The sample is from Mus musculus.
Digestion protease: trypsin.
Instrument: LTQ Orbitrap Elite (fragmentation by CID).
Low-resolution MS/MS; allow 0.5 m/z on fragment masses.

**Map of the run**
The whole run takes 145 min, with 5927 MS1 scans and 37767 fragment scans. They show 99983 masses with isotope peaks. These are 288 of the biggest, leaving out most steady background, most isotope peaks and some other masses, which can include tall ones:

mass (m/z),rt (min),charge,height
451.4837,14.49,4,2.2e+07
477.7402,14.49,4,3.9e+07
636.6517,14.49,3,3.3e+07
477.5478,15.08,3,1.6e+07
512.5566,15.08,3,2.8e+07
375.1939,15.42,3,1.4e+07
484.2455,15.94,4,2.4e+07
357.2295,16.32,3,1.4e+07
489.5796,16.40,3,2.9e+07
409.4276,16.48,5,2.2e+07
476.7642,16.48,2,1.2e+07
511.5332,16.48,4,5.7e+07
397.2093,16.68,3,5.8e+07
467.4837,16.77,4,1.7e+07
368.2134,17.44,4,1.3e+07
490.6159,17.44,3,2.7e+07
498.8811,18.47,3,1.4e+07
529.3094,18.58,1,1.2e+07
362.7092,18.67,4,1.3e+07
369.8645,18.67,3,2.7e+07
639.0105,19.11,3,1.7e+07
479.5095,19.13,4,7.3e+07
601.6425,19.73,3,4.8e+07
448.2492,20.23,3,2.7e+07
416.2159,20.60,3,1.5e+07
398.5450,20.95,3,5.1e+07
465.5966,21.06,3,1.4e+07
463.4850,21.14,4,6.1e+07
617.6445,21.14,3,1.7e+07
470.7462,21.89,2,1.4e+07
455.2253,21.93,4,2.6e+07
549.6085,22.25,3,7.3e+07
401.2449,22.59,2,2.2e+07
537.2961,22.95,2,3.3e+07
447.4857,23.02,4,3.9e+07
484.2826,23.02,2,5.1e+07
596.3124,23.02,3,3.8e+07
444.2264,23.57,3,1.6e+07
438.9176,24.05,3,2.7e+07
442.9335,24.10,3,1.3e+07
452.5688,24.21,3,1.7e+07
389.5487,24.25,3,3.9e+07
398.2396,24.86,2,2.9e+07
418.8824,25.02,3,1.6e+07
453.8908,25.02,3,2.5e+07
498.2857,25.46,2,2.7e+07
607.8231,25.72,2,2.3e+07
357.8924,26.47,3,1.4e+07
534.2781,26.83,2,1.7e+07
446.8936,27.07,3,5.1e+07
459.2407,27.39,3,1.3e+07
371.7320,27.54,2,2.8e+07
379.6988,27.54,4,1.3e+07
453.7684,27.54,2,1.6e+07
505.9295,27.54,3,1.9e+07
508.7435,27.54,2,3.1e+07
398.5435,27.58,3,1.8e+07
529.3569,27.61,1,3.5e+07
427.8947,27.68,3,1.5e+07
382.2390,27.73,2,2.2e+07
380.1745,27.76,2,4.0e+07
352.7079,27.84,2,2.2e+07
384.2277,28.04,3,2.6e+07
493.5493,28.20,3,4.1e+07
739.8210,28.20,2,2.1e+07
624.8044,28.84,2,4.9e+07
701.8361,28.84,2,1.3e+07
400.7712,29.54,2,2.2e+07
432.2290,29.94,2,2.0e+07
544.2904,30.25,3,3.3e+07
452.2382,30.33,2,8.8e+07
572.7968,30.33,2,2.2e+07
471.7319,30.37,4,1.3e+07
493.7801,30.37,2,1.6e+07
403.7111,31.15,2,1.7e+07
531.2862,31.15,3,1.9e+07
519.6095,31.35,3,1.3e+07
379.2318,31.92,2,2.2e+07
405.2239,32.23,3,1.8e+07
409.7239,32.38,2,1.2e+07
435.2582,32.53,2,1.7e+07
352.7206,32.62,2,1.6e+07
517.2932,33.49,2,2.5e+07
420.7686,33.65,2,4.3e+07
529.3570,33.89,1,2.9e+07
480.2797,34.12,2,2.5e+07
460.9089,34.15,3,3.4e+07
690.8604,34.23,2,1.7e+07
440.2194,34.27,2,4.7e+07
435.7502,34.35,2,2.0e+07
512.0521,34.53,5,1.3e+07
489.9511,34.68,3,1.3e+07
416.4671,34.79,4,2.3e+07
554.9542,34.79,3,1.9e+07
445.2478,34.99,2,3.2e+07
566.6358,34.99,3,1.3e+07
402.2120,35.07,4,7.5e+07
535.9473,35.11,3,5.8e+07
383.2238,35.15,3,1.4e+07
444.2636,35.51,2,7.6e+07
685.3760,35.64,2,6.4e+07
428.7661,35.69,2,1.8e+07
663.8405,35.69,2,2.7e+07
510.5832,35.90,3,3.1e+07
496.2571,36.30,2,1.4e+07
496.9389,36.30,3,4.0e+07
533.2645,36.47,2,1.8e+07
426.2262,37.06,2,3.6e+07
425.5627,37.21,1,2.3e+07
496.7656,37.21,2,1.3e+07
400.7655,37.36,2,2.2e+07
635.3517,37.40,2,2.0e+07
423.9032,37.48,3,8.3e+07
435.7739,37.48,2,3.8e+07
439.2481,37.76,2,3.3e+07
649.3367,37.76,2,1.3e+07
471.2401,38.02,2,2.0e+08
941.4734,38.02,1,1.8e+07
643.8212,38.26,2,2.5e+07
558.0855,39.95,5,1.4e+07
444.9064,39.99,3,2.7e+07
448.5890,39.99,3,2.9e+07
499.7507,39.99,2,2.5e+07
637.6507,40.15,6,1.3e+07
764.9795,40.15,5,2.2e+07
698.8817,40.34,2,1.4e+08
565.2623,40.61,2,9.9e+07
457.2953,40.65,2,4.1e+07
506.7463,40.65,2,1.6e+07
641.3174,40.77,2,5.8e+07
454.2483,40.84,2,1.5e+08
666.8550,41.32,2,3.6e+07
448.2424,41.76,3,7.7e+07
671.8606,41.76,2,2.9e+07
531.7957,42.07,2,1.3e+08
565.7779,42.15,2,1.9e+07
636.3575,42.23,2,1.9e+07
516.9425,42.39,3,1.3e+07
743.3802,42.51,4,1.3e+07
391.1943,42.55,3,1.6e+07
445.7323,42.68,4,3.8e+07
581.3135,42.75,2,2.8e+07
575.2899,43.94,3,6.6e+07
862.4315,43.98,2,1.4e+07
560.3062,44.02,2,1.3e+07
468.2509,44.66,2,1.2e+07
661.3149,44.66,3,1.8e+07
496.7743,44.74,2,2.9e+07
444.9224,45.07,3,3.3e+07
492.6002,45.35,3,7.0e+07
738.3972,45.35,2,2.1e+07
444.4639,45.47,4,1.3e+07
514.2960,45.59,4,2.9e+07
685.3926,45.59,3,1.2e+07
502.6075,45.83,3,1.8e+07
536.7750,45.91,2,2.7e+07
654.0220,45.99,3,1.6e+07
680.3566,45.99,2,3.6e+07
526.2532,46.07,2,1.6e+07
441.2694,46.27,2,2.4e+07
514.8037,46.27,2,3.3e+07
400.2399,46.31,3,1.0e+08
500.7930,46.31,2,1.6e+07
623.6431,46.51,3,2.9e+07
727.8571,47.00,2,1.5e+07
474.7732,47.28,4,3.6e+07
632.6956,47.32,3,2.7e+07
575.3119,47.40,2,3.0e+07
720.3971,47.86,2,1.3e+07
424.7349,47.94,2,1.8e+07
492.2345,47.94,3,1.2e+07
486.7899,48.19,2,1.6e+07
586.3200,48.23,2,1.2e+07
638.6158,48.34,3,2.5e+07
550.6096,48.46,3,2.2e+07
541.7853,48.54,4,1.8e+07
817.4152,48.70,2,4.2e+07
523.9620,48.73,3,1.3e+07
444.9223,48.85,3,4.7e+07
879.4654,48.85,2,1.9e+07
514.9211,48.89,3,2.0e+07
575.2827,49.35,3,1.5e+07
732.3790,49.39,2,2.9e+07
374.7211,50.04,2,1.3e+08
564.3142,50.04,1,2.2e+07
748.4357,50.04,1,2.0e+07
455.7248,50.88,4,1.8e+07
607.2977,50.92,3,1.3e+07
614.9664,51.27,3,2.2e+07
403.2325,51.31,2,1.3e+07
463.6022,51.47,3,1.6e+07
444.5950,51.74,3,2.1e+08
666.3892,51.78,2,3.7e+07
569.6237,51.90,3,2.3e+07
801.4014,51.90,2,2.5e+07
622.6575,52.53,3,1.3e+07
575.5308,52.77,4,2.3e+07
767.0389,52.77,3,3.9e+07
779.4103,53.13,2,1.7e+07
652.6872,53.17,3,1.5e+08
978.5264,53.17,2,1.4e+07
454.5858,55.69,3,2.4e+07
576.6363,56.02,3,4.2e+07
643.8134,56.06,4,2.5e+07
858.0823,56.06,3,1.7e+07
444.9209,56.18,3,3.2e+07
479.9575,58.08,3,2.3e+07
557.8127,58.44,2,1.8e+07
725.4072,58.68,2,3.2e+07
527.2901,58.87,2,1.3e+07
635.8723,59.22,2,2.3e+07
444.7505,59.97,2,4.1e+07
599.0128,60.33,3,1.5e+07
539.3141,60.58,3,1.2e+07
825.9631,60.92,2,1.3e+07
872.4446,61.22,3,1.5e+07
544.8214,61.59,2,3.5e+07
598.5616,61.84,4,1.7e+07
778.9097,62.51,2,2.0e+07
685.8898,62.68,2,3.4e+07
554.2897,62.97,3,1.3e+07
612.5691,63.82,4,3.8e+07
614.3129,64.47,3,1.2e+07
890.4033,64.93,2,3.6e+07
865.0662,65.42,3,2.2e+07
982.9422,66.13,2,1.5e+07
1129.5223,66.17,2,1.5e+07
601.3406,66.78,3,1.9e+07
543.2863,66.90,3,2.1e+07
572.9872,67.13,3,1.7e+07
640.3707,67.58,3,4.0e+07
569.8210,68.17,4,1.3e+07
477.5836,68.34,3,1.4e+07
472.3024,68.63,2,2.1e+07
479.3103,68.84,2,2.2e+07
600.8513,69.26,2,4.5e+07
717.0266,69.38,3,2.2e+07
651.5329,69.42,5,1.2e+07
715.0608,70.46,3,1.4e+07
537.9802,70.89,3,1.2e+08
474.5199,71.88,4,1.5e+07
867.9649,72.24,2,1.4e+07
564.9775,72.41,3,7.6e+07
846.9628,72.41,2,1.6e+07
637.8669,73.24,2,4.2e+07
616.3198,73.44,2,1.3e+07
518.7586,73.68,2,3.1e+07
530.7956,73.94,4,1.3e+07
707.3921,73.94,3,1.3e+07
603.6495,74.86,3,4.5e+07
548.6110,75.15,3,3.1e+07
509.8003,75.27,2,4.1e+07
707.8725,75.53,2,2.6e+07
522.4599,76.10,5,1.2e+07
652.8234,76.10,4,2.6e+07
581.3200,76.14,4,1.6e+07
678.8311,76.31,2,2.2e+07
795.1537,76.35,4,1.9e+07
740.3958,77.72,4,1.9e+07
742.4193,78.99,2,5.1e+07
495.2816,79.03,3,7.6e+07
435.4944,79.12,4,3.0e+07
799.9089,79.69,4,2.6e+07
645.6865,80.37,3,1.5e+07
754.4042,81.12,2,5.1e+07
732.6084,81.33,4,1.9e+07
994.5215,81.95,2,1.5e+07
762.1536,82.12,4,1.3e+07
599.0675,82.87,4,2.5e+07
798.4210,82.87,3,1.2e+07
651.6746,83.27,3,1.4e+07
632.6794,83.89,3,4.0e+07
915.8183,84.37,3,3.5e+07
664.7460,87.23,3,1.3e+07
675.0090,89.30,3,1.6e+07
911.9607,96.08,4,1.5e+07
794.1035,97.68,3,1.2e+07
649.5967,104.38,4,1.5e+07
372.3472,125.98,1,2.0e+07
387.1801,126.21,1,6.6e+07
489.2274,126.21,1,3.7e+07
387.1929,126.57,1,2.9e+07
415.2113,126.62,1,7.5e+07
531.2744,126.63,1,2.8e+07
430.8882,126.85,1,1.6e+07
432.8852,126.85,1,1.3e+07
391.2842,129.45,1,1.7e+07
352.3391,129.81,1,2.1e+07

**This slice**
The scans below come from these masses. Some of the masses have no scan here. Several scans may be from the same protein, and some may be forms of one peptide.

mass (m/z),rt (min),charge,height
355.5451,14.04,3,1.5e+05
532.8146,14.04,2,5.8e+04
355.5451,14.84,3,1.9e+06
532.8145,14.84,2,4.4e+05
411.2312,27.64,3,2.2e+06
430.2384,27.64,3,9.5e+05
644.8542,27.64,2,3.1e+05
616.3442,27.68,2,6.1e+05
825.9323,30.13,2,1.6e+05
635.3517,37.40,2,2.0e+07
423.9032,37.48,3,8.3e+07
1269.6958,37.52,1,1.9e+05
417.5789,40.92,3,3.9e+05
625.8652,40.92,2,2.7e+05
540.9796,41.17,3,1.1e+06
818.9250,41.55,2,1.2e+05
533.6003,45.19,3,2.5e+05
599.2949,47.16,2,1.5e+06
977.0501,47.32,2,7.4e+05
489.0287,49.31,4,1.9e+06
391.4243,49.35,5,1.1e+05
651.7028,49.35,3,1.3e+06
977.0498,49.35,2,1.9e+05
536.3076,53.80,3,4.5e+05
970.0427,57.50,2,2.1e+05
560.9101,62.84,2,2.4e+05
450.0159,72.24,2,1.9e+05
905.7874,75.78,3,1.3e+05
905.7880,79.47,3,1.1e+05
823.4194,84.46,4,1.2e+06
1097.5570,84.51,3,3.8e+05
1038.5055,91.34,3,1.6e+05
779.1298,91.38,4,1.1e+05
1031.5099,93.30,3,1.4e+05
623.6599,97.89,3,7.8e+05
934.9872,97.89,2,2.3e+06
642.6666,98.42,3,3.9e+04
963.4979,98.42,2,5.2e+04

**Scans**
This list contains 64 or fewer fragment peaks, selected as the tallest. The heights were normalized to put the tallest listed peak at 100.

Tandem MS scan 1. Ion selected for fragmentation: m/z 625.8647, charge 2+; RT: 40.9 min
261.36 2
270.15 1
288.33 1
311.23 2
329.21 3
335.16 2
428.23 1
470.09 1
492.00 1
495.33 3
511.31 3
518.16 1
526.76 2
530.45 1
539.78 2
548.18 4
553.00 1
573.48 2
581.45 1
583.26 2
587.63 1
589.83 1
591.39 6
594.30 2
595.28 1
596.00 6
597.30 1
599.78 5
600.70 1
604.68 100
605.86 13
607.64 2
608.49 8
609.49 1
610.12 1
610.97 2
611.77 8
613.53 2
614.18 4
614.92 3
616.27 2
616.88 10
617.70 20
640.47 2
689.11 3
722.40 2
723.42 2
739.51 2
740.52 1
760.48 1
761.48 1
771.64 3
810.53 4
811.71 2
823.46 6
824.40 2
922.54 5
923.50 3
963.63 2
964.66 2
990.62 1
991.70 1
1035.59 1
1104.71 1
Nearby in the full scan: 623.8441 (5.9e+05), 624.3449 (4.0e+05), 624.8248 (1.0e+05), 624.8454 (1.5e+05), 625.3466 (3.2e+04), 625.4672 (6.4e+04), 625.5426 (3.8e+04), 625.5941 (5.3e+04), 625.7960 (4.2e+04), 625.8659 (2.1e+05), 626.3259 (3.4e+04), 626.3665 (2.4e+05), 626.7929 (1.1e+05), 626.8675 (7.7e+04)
Assignment: GVLK(carb)AVEHINK (0.85); alternatively something unlisted (0.15)
Marked peaks: 495.33 b5-NH3; 511.31 y4; 548.18 y9^2; 594.30 b6-NH3; 616.88 prec-H2O^2; 640.47 y5; 810.53 y7; 811.71 y7 M+1

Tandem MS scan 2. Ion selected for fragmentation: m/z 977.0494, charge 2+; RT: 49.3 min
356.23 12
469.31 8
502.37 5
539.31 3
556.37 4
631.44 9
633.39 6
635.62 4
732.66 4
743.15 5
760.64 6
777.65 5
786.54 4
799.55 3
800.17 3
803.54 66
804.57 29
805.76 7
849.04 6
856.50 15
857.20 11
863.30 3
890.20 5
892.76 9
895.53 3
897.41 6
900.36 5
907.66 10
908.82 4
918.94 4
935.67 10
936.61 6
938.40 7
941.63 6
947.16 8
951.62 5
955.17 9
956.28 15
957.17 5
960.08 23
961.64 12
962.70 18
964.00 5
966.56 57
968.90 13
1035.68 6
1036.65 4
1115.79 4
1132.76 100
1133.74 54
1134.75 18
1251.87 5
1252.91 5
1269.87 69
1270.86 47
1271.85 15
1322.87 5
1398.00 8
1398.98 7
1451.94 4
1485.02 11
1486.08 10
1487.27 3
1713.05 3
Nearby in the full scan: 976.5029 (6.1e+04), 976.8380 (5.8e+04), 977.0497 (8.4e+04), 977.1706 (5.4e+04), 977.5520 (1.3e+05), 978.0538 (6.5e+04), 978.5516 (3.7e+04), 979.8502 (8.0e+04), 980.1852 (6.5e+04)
Assignment: (cam)-LANLSKHPKFEEILTR (0.70); alternatively something unlisted (0.30)
Marked peaks: 356.23 b3; 469.31 b4; 502.37 y4; 539.31 b5-NH3; 556.37 b5; 631.44 y5; 635.62 y10^2; 743.15 y12^2; 760.64 y6; 799.55 y13^2; 803.54 b7-H2O; 856.50 y14^2; 907.66 y7; 908.82 y7 M+1; 1035.68 y8; 1036.65 y8 M+1; 1115.79 y9-NH3; 1132.76 y9; 1133.74 y9 M+1; 1251.87 y10-H2O; 1252.91 y10-NH3; 1269.87 y10; 1270.86 y10 M+1; 1322.87 b11; 1398.00 y11; 1398.98 y11 M+1; 1451.94 b12; 1485.02 y12; 1486.08 y12 M+1

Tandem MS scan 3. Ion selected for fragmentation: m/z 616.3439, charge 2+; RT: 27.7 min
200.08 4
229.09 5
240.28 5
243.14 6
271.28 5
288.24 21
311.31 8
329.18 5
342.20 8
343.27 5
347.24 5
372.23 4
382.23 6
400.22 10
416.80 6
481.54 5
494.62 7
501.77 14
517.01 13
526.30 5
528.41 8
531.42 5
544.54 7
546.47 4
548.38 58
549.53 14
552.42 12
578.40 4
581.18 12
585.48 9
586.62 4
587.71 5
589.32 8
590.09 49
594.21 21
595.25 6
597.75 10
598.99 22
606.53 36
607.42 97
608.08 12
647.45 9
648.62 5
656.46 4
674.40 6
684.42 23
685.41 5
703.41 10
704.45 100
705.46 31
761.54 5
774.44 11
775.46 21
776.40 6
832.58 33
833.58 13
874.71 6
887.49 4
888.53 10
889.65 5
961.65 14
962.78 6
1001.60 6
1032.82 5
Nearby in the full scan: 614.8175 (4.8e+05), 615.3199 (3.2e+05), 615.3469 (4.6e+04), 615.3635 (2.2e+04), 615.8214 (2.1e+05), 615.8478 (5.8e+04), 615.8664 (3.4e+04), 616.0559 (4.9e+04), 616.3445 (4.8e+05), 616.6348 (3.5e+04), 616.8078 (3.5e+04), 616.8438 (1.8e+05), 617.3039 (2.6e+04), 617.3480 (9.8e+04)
Assignment: AGAAEKGVPLYR (0.99)
Marked peaks: 200.08 b3; 243.14 a4; 271.28 b4; 372.23 a5; 382.23 b5-H2O; 400.22 b5; 416.80 y7^2; 517.01 y9^2; 528.41 b6; 531.42 y4-NH3; 548.38 y4; 549.53 y4 M+1; 552.42 y10^2; 581.18 y11^2; 585.48 b7; 586.62 b7 M+1; 607.42 prec-H2O^2; 647.45 y5; 656.46 a8; 684.42 b8; 685.41 b8 M+1; 704.45 y6; 705.46 y6 M+1; 832.58 y7; 833.58 y7 M+1; 961.65 y8; 962.78 y8 M+1

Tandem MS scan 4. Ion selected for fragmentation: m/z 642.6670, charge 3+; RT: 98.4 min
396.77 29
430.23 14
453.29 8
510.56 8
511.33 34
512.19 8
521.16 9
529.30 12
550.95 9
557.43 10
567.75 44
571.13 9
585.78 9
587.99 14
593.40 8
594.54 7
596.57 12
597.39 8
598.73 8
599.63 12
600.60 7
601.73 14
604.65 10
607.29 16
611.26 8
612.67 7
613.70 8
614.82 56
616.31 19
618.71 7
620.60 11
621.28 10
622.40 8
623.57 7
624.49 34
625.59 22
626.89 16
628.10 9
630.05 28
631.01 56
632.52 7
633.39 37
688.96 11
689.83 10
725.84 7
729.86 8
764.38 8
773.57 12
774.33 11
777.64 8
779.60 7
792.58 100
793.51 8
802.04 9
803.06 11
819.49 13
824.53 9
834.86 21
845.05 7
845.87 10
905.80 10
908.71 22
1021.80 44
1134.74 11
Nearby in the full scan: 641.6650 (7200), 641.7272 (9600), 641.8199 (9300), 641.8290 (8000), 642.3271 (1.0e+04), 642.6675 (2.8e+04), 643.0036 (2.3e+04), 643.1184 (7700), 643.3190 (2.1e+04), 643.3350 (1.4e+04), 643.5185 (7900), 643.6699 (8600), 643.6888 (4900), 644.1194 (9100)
Assignment: (cam)-LAMQEFMILPVGASSFK (0.30); alternatively something unlisted (0.70)
Marked peaks: 511.33 b8^2; 567.75 b9^2; 596.57 y6; 773.57 b14^2; 777.64 b6 or y14^2; 792.58 y8; 793.51 y8 M+1; 905.80 y9; 908.71 b7; 1021.80 b8; 1134.74 b9

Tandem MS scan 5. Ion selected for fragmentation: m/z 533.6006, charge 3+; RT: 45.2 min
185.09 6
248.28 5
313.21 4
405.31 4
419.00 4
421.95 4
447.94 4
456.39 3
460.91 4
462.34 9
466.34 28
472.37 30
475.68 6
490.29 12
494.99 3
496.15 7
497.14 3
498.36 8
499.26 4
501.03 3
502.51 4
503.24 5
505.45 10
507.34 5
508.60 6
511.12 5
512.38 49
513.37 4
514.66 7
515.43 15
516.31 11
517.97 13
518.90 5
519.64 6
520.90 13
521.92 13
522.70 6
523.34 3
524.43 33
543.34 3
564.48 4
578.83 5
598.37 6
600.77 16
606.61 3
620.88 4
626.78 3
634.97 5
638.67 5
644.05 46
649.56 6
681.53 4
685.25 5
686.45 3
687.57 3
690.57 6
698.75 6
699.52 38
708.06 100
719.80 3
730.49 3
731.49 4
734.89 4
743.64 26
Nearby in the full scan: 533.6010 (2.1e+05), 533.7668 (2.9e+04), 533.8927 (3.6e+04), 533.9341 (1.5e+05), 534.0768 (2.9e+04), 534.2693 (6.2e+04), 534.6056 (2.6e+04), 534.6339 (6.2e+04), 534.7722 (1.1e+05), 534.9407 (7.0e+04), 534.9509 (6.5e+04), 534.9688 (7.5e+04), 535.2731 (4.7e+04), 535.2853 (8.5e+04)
Assignment: LAQSNGWGVM(cam)VSHR (0.45); alternatively LAQSNGWGVMVSH(cam)R (0.25); alternatively something unlisted (0.30)
Too few site-determining ions to place the modification firmly.
Marked peaks (best match): 185.09 b2; 313.21 b3; 472.37 y12^3; 498.36 y4; 600.77 b11^2 or y10^2; 644.05 y11^2; 708.06 y12^2; 743.64 y13^2

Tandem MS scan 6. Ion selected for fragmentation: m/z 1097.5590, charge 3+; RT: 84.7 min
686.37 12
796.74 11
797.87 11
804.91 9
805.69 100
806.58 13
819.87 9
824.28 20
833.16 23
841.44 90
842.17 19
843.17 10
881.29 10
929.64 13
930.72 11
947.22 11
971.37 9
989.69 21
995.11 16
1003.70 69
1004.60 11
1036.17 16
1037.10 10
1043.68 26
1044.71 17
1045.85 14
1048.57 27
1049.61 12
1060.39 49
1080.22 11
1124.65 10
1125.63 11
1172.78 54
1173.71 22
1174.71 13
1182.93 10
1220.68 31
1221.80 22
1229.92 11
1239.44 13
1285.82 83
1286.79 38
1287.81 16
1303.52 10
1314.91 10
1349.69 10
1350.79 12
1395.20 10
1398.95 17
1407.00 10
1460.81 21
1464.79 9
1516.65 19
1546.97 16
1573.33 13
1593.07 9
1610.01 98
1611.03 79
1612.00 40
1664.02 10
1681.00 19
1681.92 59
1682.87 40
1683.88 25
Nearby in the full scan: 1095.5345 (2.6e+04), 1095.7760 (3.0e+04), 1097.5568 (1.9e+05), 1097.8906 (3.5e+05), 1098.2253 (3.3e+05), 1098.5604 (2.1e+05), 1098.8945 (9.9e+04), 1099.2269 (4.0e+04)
Assignment: AKYGKDATNVGDEGGFAPNILENNEALELLK (0.99)
Marked peaks: 805.69 y14^2 or b16^2; 841.44 b17^2 or y15^2; 929.64 y8; 947.22 b19^2; 1003.70 b20^2; 1036.17 y19^2; 1043.68 y9; 1044.71 y9 M+1; 1048.57 b10; 1049.61 b10 M+1; 1060.39 b21^2; 1124.65 b22^2; 1172.78 y10; 1173.71 y10 M+1; 1220.68 b12; 1221.80 b12 M+1; 1229.92 b24-H2O^2; 1285.82 y11; 1286.79 y11 M+1; 1303.52 b25^2; 1314.91 y25^2; 1349.69 b13; 1395.20 b27^2; 1398.95 y12; 1464.79 y28^2; 1516.65 b29^2; 1610.01 y14; 1611.03 y14 M+1; 1681.00 y15; 1681.92 b17; 1682.87 b17 M+1

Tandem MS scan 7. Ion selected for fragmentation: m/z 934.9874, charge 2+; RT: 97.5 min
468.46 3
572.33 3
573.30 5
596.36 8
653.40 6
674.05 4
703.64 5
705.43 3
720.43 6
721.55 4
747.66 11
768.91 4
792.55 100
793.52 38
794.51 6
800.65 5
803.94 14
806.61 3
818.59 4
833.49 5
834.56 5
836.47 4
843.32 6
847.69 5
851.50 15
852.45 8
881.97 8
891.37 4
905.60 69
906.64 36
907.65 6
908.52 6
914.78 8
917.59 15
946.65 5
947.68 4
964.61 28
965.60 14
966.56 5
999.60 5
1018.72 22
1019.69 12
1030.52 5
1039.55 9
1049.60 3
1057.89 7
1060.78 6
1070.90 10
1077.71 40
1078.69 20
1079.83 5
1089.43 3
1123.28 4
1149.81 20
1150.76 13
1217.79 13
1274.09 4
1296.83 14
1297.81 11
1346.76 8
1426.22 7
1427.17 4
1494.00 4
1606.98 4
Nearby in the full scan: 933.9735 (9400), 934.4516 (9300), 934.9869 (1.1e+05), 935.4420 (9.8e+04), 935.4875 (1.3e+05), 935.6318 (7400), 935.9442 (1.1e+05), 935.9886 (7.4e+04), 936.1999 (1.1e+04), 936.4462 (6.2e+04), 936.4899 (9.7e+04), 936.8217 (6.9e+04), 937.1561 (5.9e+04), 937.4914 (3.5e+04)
Assignment: LAMQEFMILPVGASSFK (0.99)
Marked peaks: 468.46 y4; 573.30 b5; 596.36 y6; 720.43 b6; 792.55 y8; 793.52 y8 M+1; 833.49 b7-H2O; 834.56 b7-NH3; 851.50 b7; 852.45 b7 M+1; 905.60 y9; 906.64 y9 M+1; 946.65 b8-H2O; 964.61 b8; 965.60 b8 M+1; 1018.72 y10; 1019.69 y10 M+1; 1060.78 b9-NH3; 1077.71 b9; 1078.69 b9 M+1; 1149.81 y11; 1150.76 y11 M+1; 1296.83 y12; 1297.81 y12 M+1

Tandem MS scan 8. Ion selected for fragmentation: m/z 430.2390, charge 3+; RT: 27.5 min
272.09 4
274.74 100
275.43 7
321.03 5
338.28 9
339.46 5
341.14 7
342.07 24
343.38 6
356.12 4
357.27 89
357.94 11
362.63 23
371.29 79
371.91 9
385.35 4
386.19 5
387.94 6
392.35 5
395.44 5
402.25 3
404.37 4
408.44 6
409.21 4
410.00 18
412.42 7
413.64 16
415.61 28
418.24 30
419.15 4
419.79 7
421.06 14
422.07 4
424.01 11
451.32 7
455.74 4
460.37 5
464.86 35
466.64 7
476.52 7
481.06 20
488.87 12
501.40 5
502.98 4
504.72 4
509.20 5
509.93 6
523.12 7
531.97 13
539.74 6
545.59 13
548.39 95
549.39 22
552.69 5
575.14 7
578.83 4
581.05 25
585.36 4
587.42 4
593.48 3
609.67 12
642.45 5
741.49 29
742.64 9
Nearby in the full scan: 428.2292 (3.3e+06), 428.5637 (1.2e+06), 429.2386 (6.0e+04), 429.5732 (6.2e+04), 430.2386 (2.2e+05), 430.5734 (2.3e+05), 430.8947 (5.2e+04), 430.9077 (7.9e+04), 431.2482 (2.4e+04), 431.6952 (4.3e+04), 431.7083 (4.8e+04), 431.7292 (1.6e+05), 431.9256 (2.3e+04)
Assignment: AGAAEK(cam)GVPLYR (0.50); alternatively AGAAE(cam)KGVPLYR (0.20); alternatively something unlisted (0.30)
Too few site-determining ions to place the modification firmly.
Marked peaks (best match): 274.74 y4^2; 338.28 y2; 371.29 b8^2; 451.32 y3; 545.59 y9^2; 548.39 y4; 549.39 y4 M+1; 581.05 y10^2; 585.36 b6; 609.67 y11^2; 642.45 b7; 741.49 b8; 742.64 b8 M+1

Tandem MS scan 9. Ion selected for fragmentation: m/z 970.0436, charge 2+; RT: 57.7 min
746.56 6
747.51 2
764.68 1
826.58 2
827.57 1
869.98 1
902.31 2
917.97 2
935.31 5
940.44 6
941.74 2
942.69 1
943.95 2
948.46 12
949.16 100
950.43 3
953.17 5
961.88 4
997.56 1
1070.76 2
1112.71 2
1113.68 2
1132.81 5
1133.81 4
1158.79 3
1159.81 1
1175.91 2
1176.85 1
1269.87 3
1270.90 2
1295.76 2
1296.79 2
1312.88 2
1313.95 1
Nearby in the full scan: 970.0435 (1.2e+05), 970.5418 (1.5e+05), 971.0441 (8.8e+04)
Assignment: unknown

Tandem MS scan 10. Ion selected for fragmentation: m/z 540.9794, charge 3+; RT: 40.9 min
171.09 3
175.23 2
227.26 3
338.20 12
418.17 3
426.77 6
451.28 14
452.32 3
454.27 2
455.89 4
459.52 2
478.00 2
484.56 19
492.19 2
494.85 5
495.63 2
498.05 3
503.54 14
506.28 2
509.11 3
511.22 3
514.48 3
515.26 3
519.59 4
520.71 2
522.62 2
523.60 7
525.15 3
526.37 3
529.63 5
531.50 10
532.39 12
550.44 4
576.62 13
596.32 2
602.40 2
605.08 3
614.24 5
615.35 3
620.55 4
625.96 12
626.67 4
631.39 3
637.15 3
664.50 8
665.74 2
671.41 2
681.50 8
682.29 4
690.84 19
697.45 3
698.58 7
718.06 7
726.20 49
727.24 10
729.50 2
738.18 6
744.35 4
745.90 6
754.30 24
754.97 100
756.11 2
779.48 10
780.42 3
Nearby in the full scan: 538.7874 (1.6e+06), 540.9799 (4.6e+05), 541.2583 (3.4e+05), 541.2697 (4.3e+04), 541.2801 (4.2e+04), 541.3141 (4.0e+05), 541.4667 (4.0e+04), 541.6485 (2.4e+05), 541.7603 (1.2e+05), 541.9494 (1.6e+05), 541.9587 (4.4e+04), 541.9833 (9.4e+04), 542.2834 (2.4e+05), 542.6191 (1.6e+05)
Assignment: IGAEVYHHLK(cam)GVIK (0.55); alternatively IGAEVYHH(cam)LKGVIK (0.10); alternatively IGAEVYH(cam)HLKGVIK (0.05); alternatively something unlisted (0.30)
Too few site-determining ions to place the modification firmly.
Marked peaks (best match): 171.09 b2; 484.56 y12^3; 503.54 y13^3; 576.62 y9^2; 625.96 y10^2; 681.50 b12^2 or y11-H2O^2; 690.84 y11^2; 726.20 y12^2; 754.30 y13^2

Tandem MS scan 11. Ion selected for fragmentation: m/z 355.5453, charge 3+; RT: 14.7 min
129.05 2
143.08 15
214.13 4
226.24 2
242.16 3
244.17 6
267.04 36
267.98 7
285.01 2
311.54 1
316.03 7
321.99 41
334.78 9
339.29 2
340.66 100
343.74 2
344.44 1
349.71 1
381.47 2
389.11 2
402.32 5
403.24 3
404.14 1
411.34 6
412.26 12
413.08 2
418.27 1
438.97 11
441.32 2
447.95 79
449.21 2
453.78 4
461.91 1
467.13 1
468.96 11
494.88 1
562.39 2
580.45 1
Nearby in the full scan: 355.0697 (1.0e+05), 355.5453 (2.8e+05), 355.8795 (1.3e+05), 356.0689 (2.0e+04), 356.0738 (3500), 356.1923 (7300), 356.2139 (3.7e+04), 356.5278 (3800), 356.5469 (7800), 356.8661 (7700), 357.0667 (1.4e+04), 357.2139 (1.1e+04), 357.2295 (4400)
Assignment: (cam)-LANLSKHPK (0.85); alternatively something unlisted (0.15)
Marked peaks: 129.05 y1-H2O; 143.08 a1; 214.13 a2; 242.16 b2; 244.17 y2; 339.29 b3-NH3; 402.32 b7-H2O^2; 411.34 b7^2; 412.26 y7^2; 438.97 y8-H2O^2; 447.95 y8^2

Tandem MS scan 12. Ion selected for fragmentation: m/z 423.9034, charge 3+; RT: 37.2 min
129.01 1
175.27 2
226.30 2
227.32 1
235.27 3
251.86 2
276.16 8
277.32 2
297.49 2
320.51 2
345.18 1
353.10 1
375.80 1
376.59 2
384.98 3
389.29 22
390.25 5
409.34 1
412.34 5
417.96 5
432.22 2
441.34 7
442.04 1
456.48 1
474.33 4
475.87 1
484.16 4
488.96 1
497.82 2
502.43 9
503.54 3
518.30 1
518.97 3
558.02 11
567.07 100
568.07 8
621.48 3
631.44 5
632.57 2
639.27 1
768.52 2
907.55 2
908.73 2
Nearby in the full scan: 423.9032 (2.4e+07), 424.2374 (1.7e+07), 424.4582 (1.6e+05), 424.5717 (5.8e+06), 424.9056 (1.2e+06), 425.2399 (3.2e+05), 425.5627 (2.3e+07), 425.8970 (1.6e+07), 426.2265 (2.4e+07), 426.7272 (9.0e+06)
Assignment: HPKFEEILTR (0.99)
Marked peaks: 235.27 b2; 276.16 y2; 384.98 b6^2; 389.29 y3; 390.25 y3 M+1; 417.96 prec-H2O^3; 441.34 b7^2; 502.43 y4; 503.54 y4 M+1; 558.02 y9-H2O^2; 567.07 y9^2; 631.44 y5; 632.57 y5 M+1; 907.55 y7

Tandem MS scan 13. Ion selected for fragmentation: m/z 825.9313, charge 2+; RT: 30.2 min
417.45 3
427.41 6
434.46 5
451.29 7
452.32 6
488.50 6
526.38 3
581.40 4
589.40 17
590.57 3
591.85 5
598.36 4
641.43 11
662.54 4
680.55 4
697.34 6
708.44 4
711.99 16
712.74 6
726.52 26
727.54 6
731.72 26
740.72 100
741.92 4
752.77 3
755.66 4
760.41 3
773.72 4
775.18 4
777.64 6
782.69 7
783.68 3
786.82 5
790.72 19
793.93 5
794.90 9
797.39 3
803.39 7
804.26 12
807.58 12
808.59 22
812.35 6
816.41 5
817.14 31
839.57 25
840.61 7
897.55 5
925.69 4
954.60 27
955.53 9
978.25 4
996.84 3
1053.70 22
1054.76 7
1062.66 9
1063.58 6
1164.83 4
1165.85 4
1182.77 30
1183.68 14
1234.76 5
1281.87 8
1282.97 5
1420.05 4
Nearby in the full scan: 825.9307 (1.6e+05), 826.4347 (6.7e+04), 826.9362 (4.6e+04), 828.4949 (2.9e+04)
Assignment: GNPTVEVDLHTAK(cam)GR (0.70); alternatively something unlisted (0.30)
Marked peaks: 417.45 y3; 451.29 b5-H2O; 488.50 y4; 581.40 b6-NH3; 589.40 y5; 590.57 y5 M+1; 598.36 b6; 641.43 y11^2; 697.34 b7; 708.44 y6-H2O; 726.52 y6; 727.54 y6 M+1; 731.72 y13-H2O^2; 740.72 y13^2; 812.35 b8; 817.14 prec-H2O^2; 839.57 y7; 840.61 y7 M+1; 897.55 a9; 925.69 b9; 954.60 y8; 955.53 y8 M+1; 1053.70 y9; 1054.76 y9 M+1; 1062.66 b10; 1063.58 b10 M+1; 1182.77 y10; 1183.68 y10 M+1; 1234.76 b12; 1281.87 y11; 1282.97 y11 M+1

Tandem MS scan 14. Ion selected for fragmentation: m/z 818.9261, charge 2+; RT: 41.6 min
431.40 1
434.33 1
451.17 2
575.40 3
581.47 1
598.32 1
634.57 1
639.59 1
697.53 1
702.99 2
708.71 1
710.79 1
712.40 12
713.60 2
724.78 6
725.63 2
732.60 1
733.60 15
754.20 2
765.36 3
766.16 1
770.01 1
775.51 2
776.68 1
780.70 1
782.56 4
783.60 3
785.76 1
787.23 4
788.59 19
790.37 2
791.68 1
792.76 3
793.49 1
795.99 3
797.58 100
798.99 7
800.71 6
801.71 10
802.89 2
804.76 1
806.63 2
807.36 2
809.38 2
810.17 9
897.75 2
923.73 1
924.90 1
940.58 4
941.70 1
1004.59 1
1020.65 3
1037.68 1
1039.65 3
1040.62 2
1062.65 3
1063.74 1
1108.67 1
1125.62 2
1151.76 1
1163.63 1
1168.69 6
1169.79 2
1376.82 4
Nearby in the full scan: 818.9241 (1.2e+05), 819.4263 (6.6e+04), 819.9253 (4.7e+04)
Assignment: GNPTVEVDLHTAK(carb)GR (0.80); alternatively something unlisted (0.20)
Marked peaks: 575.40 y5; 712.40 y6; 713.60 y6 M+1; 733.60 y13^2; 810.17 prec-H2O^2; 940.58 y8; 941.70 y8 M+1; 1039.65 y9; 1040.62 y9 M+1; 1062.65 b10; 1063.74 b10 M+1; 1168.69 y10; 1169.79 y10 M+1

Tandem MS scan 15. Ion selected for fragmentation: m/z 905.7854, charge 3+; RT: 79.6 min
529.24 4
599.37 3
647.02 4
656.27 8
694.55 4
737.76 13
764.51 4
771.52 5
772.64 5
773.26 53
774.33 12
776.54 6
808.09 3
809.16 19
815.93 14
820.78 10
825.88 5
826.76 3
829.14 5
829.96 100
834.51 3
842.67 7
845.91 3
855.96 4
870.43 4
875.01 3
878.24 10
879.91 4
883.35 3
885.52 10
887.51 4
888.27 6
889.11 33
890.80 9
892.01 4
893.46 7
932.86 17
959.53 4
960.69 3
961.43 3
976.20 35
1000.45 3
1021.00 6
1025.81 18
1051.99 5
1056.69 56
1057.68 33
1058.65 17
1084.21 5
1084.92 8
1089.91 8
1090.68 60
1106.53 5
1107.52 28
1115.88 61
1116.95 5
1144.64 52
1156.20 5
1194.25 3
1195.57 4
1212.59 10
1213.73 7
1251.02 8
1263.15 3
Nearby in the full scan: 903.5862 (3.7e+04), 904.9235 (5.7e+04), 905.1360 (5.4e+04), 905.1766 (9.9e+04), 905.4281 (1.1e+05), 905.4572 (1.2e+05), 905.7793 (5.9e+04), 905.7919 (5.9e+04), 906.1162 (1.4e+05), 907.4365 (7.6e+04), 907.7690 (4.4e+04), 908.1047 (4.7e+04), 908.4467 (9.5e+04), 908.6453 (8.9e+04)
Assignment: unidentified

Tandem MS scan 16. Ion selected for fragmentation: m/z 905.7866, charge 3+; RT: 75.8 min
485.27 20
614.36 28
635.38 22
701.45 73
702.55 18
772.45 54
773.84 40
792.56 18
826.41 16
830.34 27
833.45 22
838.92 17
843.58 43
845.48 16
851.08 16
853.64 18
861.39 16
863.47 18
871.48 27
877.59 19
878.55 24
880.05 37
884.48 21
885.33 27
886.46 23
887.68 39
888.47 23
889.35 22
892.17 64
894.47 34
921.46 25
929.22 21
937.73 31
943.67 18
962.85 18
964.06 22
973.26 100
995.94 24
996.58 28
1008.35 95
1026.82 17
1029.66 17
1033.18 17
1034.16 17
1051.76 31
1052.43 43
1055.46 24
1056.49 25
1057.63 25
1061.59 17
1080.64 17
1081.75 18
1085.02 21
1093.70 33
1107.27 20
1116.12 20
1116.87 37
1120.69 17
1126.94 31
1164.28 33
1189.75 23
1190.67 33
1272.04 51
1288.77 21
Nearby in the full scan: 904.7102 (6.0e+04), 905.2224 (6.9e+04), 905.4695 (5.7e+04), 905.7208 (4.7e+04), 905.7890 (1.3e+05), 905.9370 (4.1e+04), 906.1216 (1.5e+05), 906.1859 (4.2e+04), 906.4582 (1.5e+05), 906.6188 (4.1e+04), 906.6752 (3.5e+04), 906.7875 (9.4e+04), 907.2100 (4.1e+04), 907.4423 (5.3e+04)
Assignment: none found

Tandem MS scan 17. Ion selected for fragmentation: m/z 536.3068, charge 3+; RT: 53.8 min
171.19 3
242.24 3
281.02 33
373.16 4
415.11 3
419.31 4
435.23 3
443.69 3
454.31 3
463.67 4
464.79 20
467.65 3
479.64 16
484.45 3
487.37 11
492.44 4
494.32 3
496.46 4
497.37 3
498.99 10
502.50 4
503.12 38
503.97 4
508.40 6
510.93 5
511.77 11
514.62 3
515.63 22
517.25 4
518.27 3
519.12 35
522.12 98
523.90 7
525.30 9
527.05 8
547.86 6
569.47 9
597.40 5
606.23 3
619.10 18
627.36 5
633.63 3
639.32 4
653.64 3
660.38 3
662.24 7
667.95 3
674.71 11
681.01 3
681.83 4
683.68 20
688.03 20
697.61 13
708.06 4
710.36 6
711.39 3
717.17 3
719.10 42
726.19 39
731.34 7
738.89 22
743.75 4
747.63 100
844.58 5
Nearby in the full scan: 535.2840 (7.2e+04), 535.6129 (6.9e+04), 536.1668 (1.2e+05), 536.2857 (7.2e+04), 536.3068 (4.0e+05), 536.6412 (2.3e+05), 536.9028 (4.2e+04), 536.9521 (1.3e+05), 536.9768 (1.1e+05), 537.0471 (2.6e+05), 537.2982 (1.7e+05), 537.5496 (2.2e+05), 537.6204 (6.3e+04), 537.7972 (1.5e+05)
Assignment: IGAEVYHHLK(carb)GVIK (0.75); alternatively IGAEVYHHLKGVIK(carb) (0.05); alternatively something unlisted (0.20)
Too few site-determining ions to place the modification firmly.
Marked peaks (best match): 171.19 b2; 419.31 y7^2; 454.31 b8^2; 479.64 y12^3 or y8-NH3^2; 498.99 y13^3; 510.93 b9^2; 569.47 y9^2 or y5-H2O; 619.10 y10^2; 674.71 b12^2 or y11-H2O^2; 683.68 y11^2; 719.10 y12^2; 738.89 y13-NH3^2 or y13-H2O^2; 747.63 y13^2

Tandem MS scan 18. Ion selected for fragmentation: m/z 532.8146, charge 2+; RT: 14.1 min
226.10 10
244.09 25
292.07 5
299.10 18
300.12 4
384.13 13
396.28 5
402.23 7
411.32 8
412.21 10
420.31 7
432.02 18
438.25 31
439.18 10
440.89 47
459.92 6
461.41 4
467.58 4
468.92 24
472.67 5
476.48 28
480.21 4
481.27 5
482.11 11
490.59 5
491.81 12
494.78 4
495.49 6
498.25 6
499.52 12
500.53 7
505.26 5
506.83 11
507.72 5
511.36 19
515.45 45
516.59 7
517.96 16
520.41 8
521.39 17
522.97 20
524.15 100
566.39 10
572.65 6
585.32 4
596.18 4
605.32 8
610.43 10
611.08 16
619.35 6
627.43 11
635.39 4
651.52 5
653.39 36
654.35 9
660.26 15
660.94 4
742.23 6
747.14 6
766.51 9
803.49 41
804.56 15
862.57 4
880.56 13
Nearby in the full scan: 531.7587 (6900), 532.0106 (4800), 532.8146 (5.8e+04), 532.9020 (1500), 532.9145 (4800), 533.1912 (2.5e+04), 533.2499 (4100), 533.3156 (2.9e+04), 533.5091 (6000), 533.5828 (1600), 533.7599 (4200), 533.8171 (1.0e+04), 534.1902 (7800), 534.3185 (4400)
Assignment: LANLSKH(cam)PK (0.90)
Marked peaks: 226.10 y2-H2O; 244.09 y2; 299.10 b3; 412.21 b4; 420.31 y3-H2O; 438.25 y3; 439.18 y3 M+1; 440.89 y7^2; 476.48 y8^2; 481.27 b5-H2O; 524.15 prec-H2O^2; 566.39 y4; 610.43 b6-NH3; 627.43 b6; 635.39 y5-H2O; 653.39 y5; 654.35 y5 M+1; 766.51 y6; 803.49 b7-H2O; 804.56 b7-H2O M+1; 862.57 y7-H2O; 880.56 y7

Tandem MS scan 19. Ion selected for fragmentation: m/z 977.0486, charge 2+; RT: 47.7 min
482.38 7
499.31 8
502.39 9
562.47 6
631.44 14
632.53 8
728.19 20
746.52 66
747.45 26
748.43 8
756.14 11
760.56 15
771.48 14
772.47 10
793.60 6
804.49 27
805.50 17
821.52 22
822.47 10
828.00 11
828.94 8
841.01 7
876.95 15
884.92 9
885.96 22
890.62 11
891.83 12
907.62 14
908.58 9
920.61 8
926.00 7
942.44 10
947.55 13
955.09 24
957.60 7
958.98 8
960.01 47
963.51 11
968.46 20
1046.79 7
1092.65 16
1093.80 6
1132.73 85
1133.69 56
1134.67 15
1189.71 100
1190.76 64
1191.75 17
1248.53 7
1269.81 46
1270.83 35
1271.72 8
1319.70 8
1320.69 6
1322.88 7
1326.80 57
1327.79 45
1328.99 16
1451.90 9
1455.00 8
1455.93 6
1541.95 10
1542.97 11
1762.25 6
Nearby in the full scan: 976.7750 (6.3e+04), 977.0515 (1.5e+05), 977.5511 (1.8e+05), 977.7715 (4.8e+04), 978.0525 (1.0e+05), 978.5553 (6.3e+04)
Assignment: LANLSKHPK(cam)FEEILTR (0.45); alternatively LANLSKH(cam)PKFEEILTR (0.15); alternatively LANLSK(cam)HPKFEEILTR (0.15); alternatively something unlisted (0.25)
Too few site-determining ions to place the modification firmly.
Marked peaks (best match): 482.38 b5-NH3; 499.31 b5; 502.39 y4; 631.44 y5; 728.19 y11^2; 746.52 b7-H2O; 760.56 y6; 771.48 y12^2; 828.00 y13^2; 884.92 y14^2; 907.62 y7; 908.58 y7 M+1; 920.61 y15^2; 1046.79 b9; 1092.65 y8; 1093.80 y8 M+1; 1189.71 y9; 1190.76 y9 M+1; 1322.88 b11; 1326.80 y10; 1327.79 y10 M+1; 1451.90 b12; 1455.00 y11; 1455.93 y11 M+1; 1541.95 y12; 1542.97 y12 M+1; 1762.25 b15-NH3

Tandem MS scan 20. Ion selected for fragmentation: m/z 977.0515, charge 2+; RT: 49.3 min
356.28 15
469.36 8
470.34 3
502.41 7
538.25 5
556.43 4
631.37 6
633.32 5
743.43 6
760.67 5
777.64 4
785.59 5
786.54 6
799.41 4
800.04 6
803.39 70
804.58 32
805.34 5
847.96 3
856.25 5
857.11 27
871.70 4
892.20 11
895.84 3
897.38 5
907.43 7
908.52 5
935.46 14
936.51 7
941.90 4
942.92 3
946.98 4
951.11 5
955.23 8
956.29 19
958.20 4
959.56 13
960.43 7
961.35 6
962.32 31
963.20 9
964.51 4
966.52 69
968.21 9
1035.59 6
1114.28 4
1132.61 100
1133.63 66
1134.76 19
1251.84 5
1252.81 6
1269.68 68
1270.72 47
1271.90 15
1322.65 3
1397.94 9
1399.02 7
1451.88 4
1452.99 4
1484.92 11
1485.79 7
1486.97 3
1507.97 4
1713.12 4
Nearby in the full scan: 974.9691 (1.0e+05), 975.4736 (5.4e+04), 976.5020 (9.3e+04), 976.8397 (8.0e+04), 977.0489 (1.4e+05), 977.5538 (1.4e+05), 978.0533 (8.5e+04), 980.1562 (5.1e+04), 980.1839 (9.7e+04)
Compared with scan 12, the neutral mass is about 683.40 Da heavier. Recurring here: scan 12's y4, y5 and y7.
Assignment: (cam)-LANLSKHPKFEEILTR (0.85); alternatively something unlisted (0.15)
Marked peaks: 356.28 b3; 469.36 b4; 470.34 b4 M+1; 502.41 y4; 538.25 b5-H2O; 556.43 b5; 631.37 y5; 743.43 y6-NH3; 803.39 b7-H2O; 804.58 b7-H2O M+1; 892.20 y15^2; 907.43 y7; 908.52 y7 M+1; 968.21 prec-H2O^2; 1035.59 y8; 1132.61 y9; 1133.63 y9 M+1; 1251.84 y10-H2O; 1252.81 y10-NH3; 1269.68 y10; 1270.72 y10 M+1; 1322.65 b11; 1397.94 y11; 1399.02 y11 M+1; 1451.88 b12; 1452.99 b12 M+1; 1484.92 y12; 1485.79 y12 M+1

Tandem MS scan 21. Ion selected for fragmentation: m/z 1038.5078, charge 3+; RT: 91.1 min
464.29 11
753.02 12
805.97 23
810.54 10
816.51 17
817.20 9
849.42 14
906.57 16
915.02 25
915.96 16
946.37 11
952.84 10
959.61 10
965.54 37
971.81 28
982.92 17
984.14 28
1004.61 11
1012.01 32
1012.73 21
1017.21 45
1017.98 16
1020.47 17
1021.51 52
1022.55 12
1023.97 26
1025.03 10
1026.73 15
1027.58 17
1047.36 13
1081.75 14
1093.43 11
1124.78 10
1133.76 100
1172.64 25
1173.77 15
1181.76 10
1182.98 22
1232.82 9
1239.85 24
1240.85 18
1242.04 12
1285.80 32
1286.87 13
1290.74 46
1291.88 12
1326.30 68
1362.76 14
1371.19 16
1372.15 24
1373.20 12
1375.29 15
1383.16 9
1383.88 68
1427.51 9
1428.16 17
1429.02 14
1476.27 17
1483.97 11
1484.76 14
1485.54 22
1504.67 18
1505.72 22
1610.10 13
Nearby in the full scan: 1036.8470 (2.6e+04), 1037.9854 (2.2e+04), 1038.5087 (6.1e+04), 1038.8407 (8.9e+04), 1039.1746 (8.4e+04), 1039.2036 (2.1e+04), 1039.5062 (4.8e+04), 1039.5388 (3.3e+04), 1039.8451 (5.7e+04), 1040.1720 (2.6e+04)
Relative to scan 6, the neutral mass is about 177.15 Da lighter. Recurring here: scan 6's y10 and y11. Moved by the same mass, divided by the ion's charge: scan 6's b17 to 1504.67 (b15 here), b29^2 to 1428.16 (b27^2 here).
Assignment: YGKDATNVGDEGGFAPNILENNEALELLK, carrying a sodium ion in place of a proton (+21.982 Da) at an undetermined site (0.90)
Marked peaks: 464.29 b4; 753.02 b15^2; 849.42 b8; 965.54 y27^3; 971.81 y18^2 or b19^2; 1021.51 b10; 1022.55 b10 M+1; 1047.36 y19^2; 1172.64 y10; 1173.77 y10 M+1; 1182.98 y22^2; 1239.85 y23^2; 1285.80 y11; 1286.87 y11 M+1; 1371.19 b26^2; 1383.16 y26^2; 1428.16 b27^2; 1504.67 b15

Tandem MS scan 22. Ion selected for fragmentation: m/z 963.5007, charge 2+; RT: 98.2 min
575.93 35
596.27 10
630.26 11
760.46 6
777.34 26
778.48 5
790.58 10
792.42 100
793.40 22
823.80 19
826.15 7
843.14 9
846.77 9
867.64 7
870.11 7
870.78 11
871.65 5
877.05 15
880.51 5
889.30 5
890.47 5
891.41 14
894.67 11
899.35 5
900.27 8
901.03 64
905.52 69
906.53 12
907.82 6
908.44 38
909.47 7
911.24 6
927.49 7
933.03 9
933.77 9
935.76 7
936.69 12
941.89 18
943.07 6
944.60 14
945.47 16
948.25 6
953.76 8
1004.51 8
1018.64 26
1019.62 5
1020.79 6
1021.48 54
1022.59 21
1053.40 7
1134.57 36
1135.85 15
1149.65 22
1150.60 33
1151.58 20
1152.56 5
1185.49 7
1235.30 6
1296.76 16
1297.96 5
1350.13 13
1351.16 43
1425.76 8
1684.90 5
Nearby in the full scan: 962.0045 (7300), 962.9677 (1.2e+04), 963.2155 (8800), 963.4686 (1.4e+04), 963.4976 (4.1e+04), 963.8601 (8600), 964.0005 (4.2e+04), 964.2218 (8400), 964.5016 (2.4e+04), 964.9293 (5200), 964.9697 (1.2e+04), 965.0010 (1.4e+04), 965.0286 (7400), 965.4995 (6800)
Assignment: (cam)-LAMQEFMILPVGASSFK (0.50); alternatively LAM(cam)QEFMILPVGASSFK (0.15); alternatively something unlisted (0.35)
Too few site-determining ions to place the modification firmly.
Marked peaks (best match): 596.27 y6; 630.26 b5; 760.46 b6-NH3; 777.34 b6; 778.48 b6 M+1; 792.42 y8; 793.40 y8 M+1; 843.14 y15^2; 880.51 a7; 890.47 b7-H2O; 891.41 b7-NH3; 905.52 y9; 906.53 y9 M+1; 908.44 b7; 909.47 b7 M+1; 1004.51 b8-NH3; 1018.64 y10; 1019.62 y10 M+1; 1021.48 b8; 1022.59 b8 M+1; 1134.57 b9; 1149.65 y11; 1296.76 y12; 1297.96 y12 M+1; 1425.76 y13; 1684.90 y15

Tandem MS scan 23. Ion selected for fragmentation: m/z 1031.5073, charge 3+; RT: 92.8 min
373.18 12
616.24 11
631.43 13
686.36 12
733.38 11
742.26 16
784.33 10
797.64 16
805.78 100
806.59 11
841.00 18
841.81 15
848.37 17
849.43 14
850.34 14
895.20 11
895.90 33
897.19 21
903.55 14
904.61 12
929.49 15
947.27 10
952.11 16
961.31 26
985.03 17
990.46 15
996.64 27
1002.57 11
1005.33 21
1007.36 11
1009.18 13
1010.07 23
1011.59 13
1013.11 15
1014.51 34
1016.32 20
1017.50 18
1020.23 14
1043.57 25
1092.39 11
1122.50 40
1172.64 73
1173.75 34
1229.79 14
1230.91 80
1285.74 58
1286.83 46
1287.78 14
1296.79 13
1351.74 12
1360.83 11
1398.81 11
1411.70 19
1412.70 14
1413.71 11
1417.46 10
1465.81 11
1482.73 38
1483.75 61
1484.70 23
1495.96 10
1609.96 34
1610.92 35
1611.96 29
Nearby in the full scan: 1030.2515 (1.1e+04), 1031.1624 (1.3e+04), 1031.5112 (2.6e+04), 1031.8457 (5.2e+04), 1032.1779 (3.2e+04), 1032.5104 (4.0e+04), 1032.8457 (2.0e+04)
Relative to scan 21, the neutral mass is about 21.00 Da lighter. Recurring here: scan 21's y10 and y11. Moved by the same mass, divided by the ion's charge: scan 21's b15^2 to 742.26, b26^2 to 1360.83, b27^2 to 1417.46.
Assignment: YGKDATNVGDEGGFAPN(deam)ILENNEALELLK (0.55); alternatively YGKDATN(deam)VGDEGGFAPNILENNEALELLK (0.20); alternatively something unlisted (0.25)
Too few site-determining ions to place the modification firmly.
Marked peaks (best match): 373.18 y3; 686.36 y6; 742.26 b15^2; 805.78 y14^2; 929.49 y8; 952.11 b19-H2O^2; 961.31 b19^2; 1043.57 y9; 1122.50 y21^2; 1172.64 y10; 1173.75 y10 M+1; 1285.74 y11; 1286.83 y11 M+1; 1351.74 b26-H2O^2; 1360.83 b26^2; 1398.81 y12; 1411.70 b14; 1412.70 b14 M+1; 1417.46 b27^2; 1482.73 b15

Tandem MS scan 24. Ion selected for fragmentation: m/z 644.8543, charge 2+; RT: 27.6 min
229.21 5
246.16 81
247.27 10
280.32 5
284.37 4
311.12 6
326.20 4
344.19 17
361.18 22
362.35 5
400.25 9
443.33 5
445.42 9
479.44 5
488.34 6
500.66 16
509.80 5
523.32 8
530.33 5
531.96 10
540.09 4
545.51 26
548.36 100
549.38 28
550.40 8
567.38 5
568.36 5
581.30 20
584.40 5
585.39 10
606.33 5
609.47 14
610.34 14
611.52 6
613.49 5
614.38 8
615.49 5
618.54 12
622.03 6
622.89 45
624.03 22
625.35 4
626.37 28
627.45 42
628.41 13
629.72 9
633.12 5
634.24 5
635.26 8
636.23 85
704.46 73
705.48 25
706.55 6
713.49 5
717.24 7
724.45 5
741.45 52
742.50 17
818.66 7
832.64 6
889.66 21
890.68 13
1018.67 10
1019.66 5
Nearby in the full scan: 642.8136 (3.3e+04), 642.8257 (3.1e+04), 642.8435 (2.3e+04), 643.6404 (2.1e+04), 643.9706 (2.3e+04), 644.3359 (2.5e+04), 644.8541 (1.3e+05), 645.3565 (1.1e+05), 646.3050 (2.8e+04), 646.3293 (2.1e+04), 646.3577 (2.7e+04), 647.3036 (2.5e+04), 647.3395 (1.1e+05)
Compared with scan 3, the neutral mass is about 57.02 Da heavier. The peaks in common include scan 3's b5, y4 and y6. Shifted by that mass, divided by the ion's charge: scan 3's b6 to 585.39, b8 to 741.45, y7 to 889.66, y7^2 to 445.42, y8 to 1018.67.
Assignment: AGAAEK(cam)GVPLYR (0.75); alternatively something unlisted (0.25)
Marked peaks: 400.25 b5; 445.42 y7^2; 509.80 y8^2; 530.33 y4-H2O; 545.51 y9^2; 548.36 y4; 549.38 y4 M+1; 567.38 b6-H2O; 568.36 b6-NH3; 585.39 b6; 609.47 y11^2; 614.38 a7; 625.35 b7-NH3; 636.23 prec-H2O^2; 704.46 y6; 705.48 y6 M+1; 713.49 a8; 724.45 b8-NH3; 741.45 b8; 742.50 b8 M+1; 889.66 y7; 890.68 y7 M+1; 1018.67 y8; 1019.66 y8 M+1

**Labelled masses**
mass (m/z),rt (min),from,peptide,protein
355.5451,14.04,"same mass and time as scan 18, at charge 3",LANLSKH(cam)PK,Ckm
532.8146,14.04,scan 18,LANLSKH(cam)PK,Ckm
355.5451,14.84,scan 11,(cam)-LANLSKHPK,Ckm
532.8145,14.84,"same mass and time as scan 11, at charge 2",(cam)-LANLSKHPK,Ckm
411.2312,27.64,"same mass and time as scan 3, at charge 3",AGAAEKGVPLYR,Eno3
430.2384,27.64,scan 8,AGAAEK(cam)GVPLYR (only a guess),"Eno3, if the peptide is right"
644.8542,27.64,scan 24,AGAAEK(cam)GVPLYR (uncertain),"Eno3, if the peptide is right"
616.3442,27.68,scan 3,AGAAEKGVPLYR,Eno3
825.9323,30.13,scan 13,GNPTVEVDLHTAK(cam)GR (uncertain),"Eno3, if the peptide is right"
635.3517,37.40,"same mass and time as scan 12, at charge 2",HPKFEEILTR,Ckm
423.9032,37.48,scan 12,HPKFEEILTR,Ckm
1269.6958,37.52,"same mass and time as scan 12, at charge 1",HPKFEEILTR,Ckm
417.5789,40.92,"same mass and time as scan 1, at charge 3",GVLK(carb)AVEHINK,Eno3
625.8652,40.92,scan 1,GVLK(carb)AVEHINK,Eno3
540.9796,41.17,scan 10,IGAEVYHHLK(cam)GVIK (uncertain),"Eno3, if the peptide is right"
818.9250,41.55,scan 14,GNPTVEVDLHTAK(carb)GR (uncertain),"Eno3, if the peptide is right"
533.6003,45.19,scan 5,LAQSNGWGVM(cam)VSHR (only a guess),"Eno3 (or a close relative), if the peptide is right"
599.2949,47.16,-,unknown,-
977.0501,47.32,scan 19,LANLSKHPK(cam)FEEILTR (only a guess),"Ckm, if the peptide is right"
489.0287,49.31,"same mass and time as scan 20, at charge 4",(cam)-LANLSKHPKFEEILTR,Ckm
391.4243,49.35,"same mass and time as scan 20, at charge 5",(cam)-LANLSKHPKFEEILTR,Ckm
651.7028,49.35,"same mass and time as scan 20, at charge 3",(cam)-LANLSKHPKFEEILTR,Ckm
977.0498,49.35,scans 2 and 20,(cam)-LANLSKHPKFEEILTR,Ckm
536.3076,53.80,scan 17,IGAEVYHHLK(carb)GVIK (uncertain),"Eno3, if the peptide is right"
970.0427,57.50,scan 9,unknown,-
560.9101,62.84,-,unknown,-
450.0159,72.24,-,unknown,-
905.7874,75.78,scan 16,unknown,-
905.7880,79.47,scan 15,unknown,-
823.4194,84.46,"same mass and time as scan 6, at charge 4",AKYGKDATNVGDEGGFAPNILENNEALELLK,Eno3
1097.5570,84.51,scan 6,AKYGKDATNVGDEGGFAPNILENNEALELLK,Eno3
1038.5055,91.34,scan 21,"YGKDATNVGDEGGFAPNILENNEALELLK plus a sodium ion in place of a proton (+21.982 Da), site not determined",Eno3
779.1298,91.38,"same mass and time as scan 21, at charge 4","YGKDATNVGDEGGFAPNILENNEALELLK and a sodium ion in place of a proton (+21.982 Da), position not fixed by the fragments",Eno3
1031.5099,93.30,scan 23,YGKDATNVGDEGGFAPN(deam)ILENNEALELLK (uncertain),"Eno3, if the peptide is right"
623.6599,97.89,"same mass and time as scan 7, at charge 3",LAMQEFMILPVGASSFK,Eno3
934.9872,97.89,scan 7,LAMQEFMILPVGASSFK,Eno3
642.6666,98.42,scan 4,(cam)-LAMQEFMILPVGASSFK (only a guess),"Eno3, if the peptide is right"
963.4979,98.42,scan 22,(cam)-LAMQEFMILPVGASSFK (only a guess),"Eno3, if the peptide is right"

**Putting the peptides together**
- Scans 1, 3, 6, 7 and 21: 5 peptides of Beta-enolase (Eno3, P21550). These scans cover residues 61-71, 121-132, 163-179 and 198-228 of its 434 residues. Scans 4, 5, 8, 10, 13, 14, 17, 22, 23 and 24 may belong here too.
- Scans 11, 12, 18 and 20: 3 peptides of Creatine kinase M-type (Ckm, P07310). These scans cover residues 299-314 of its 381 residues. Scans 2 and 19 may belong here too.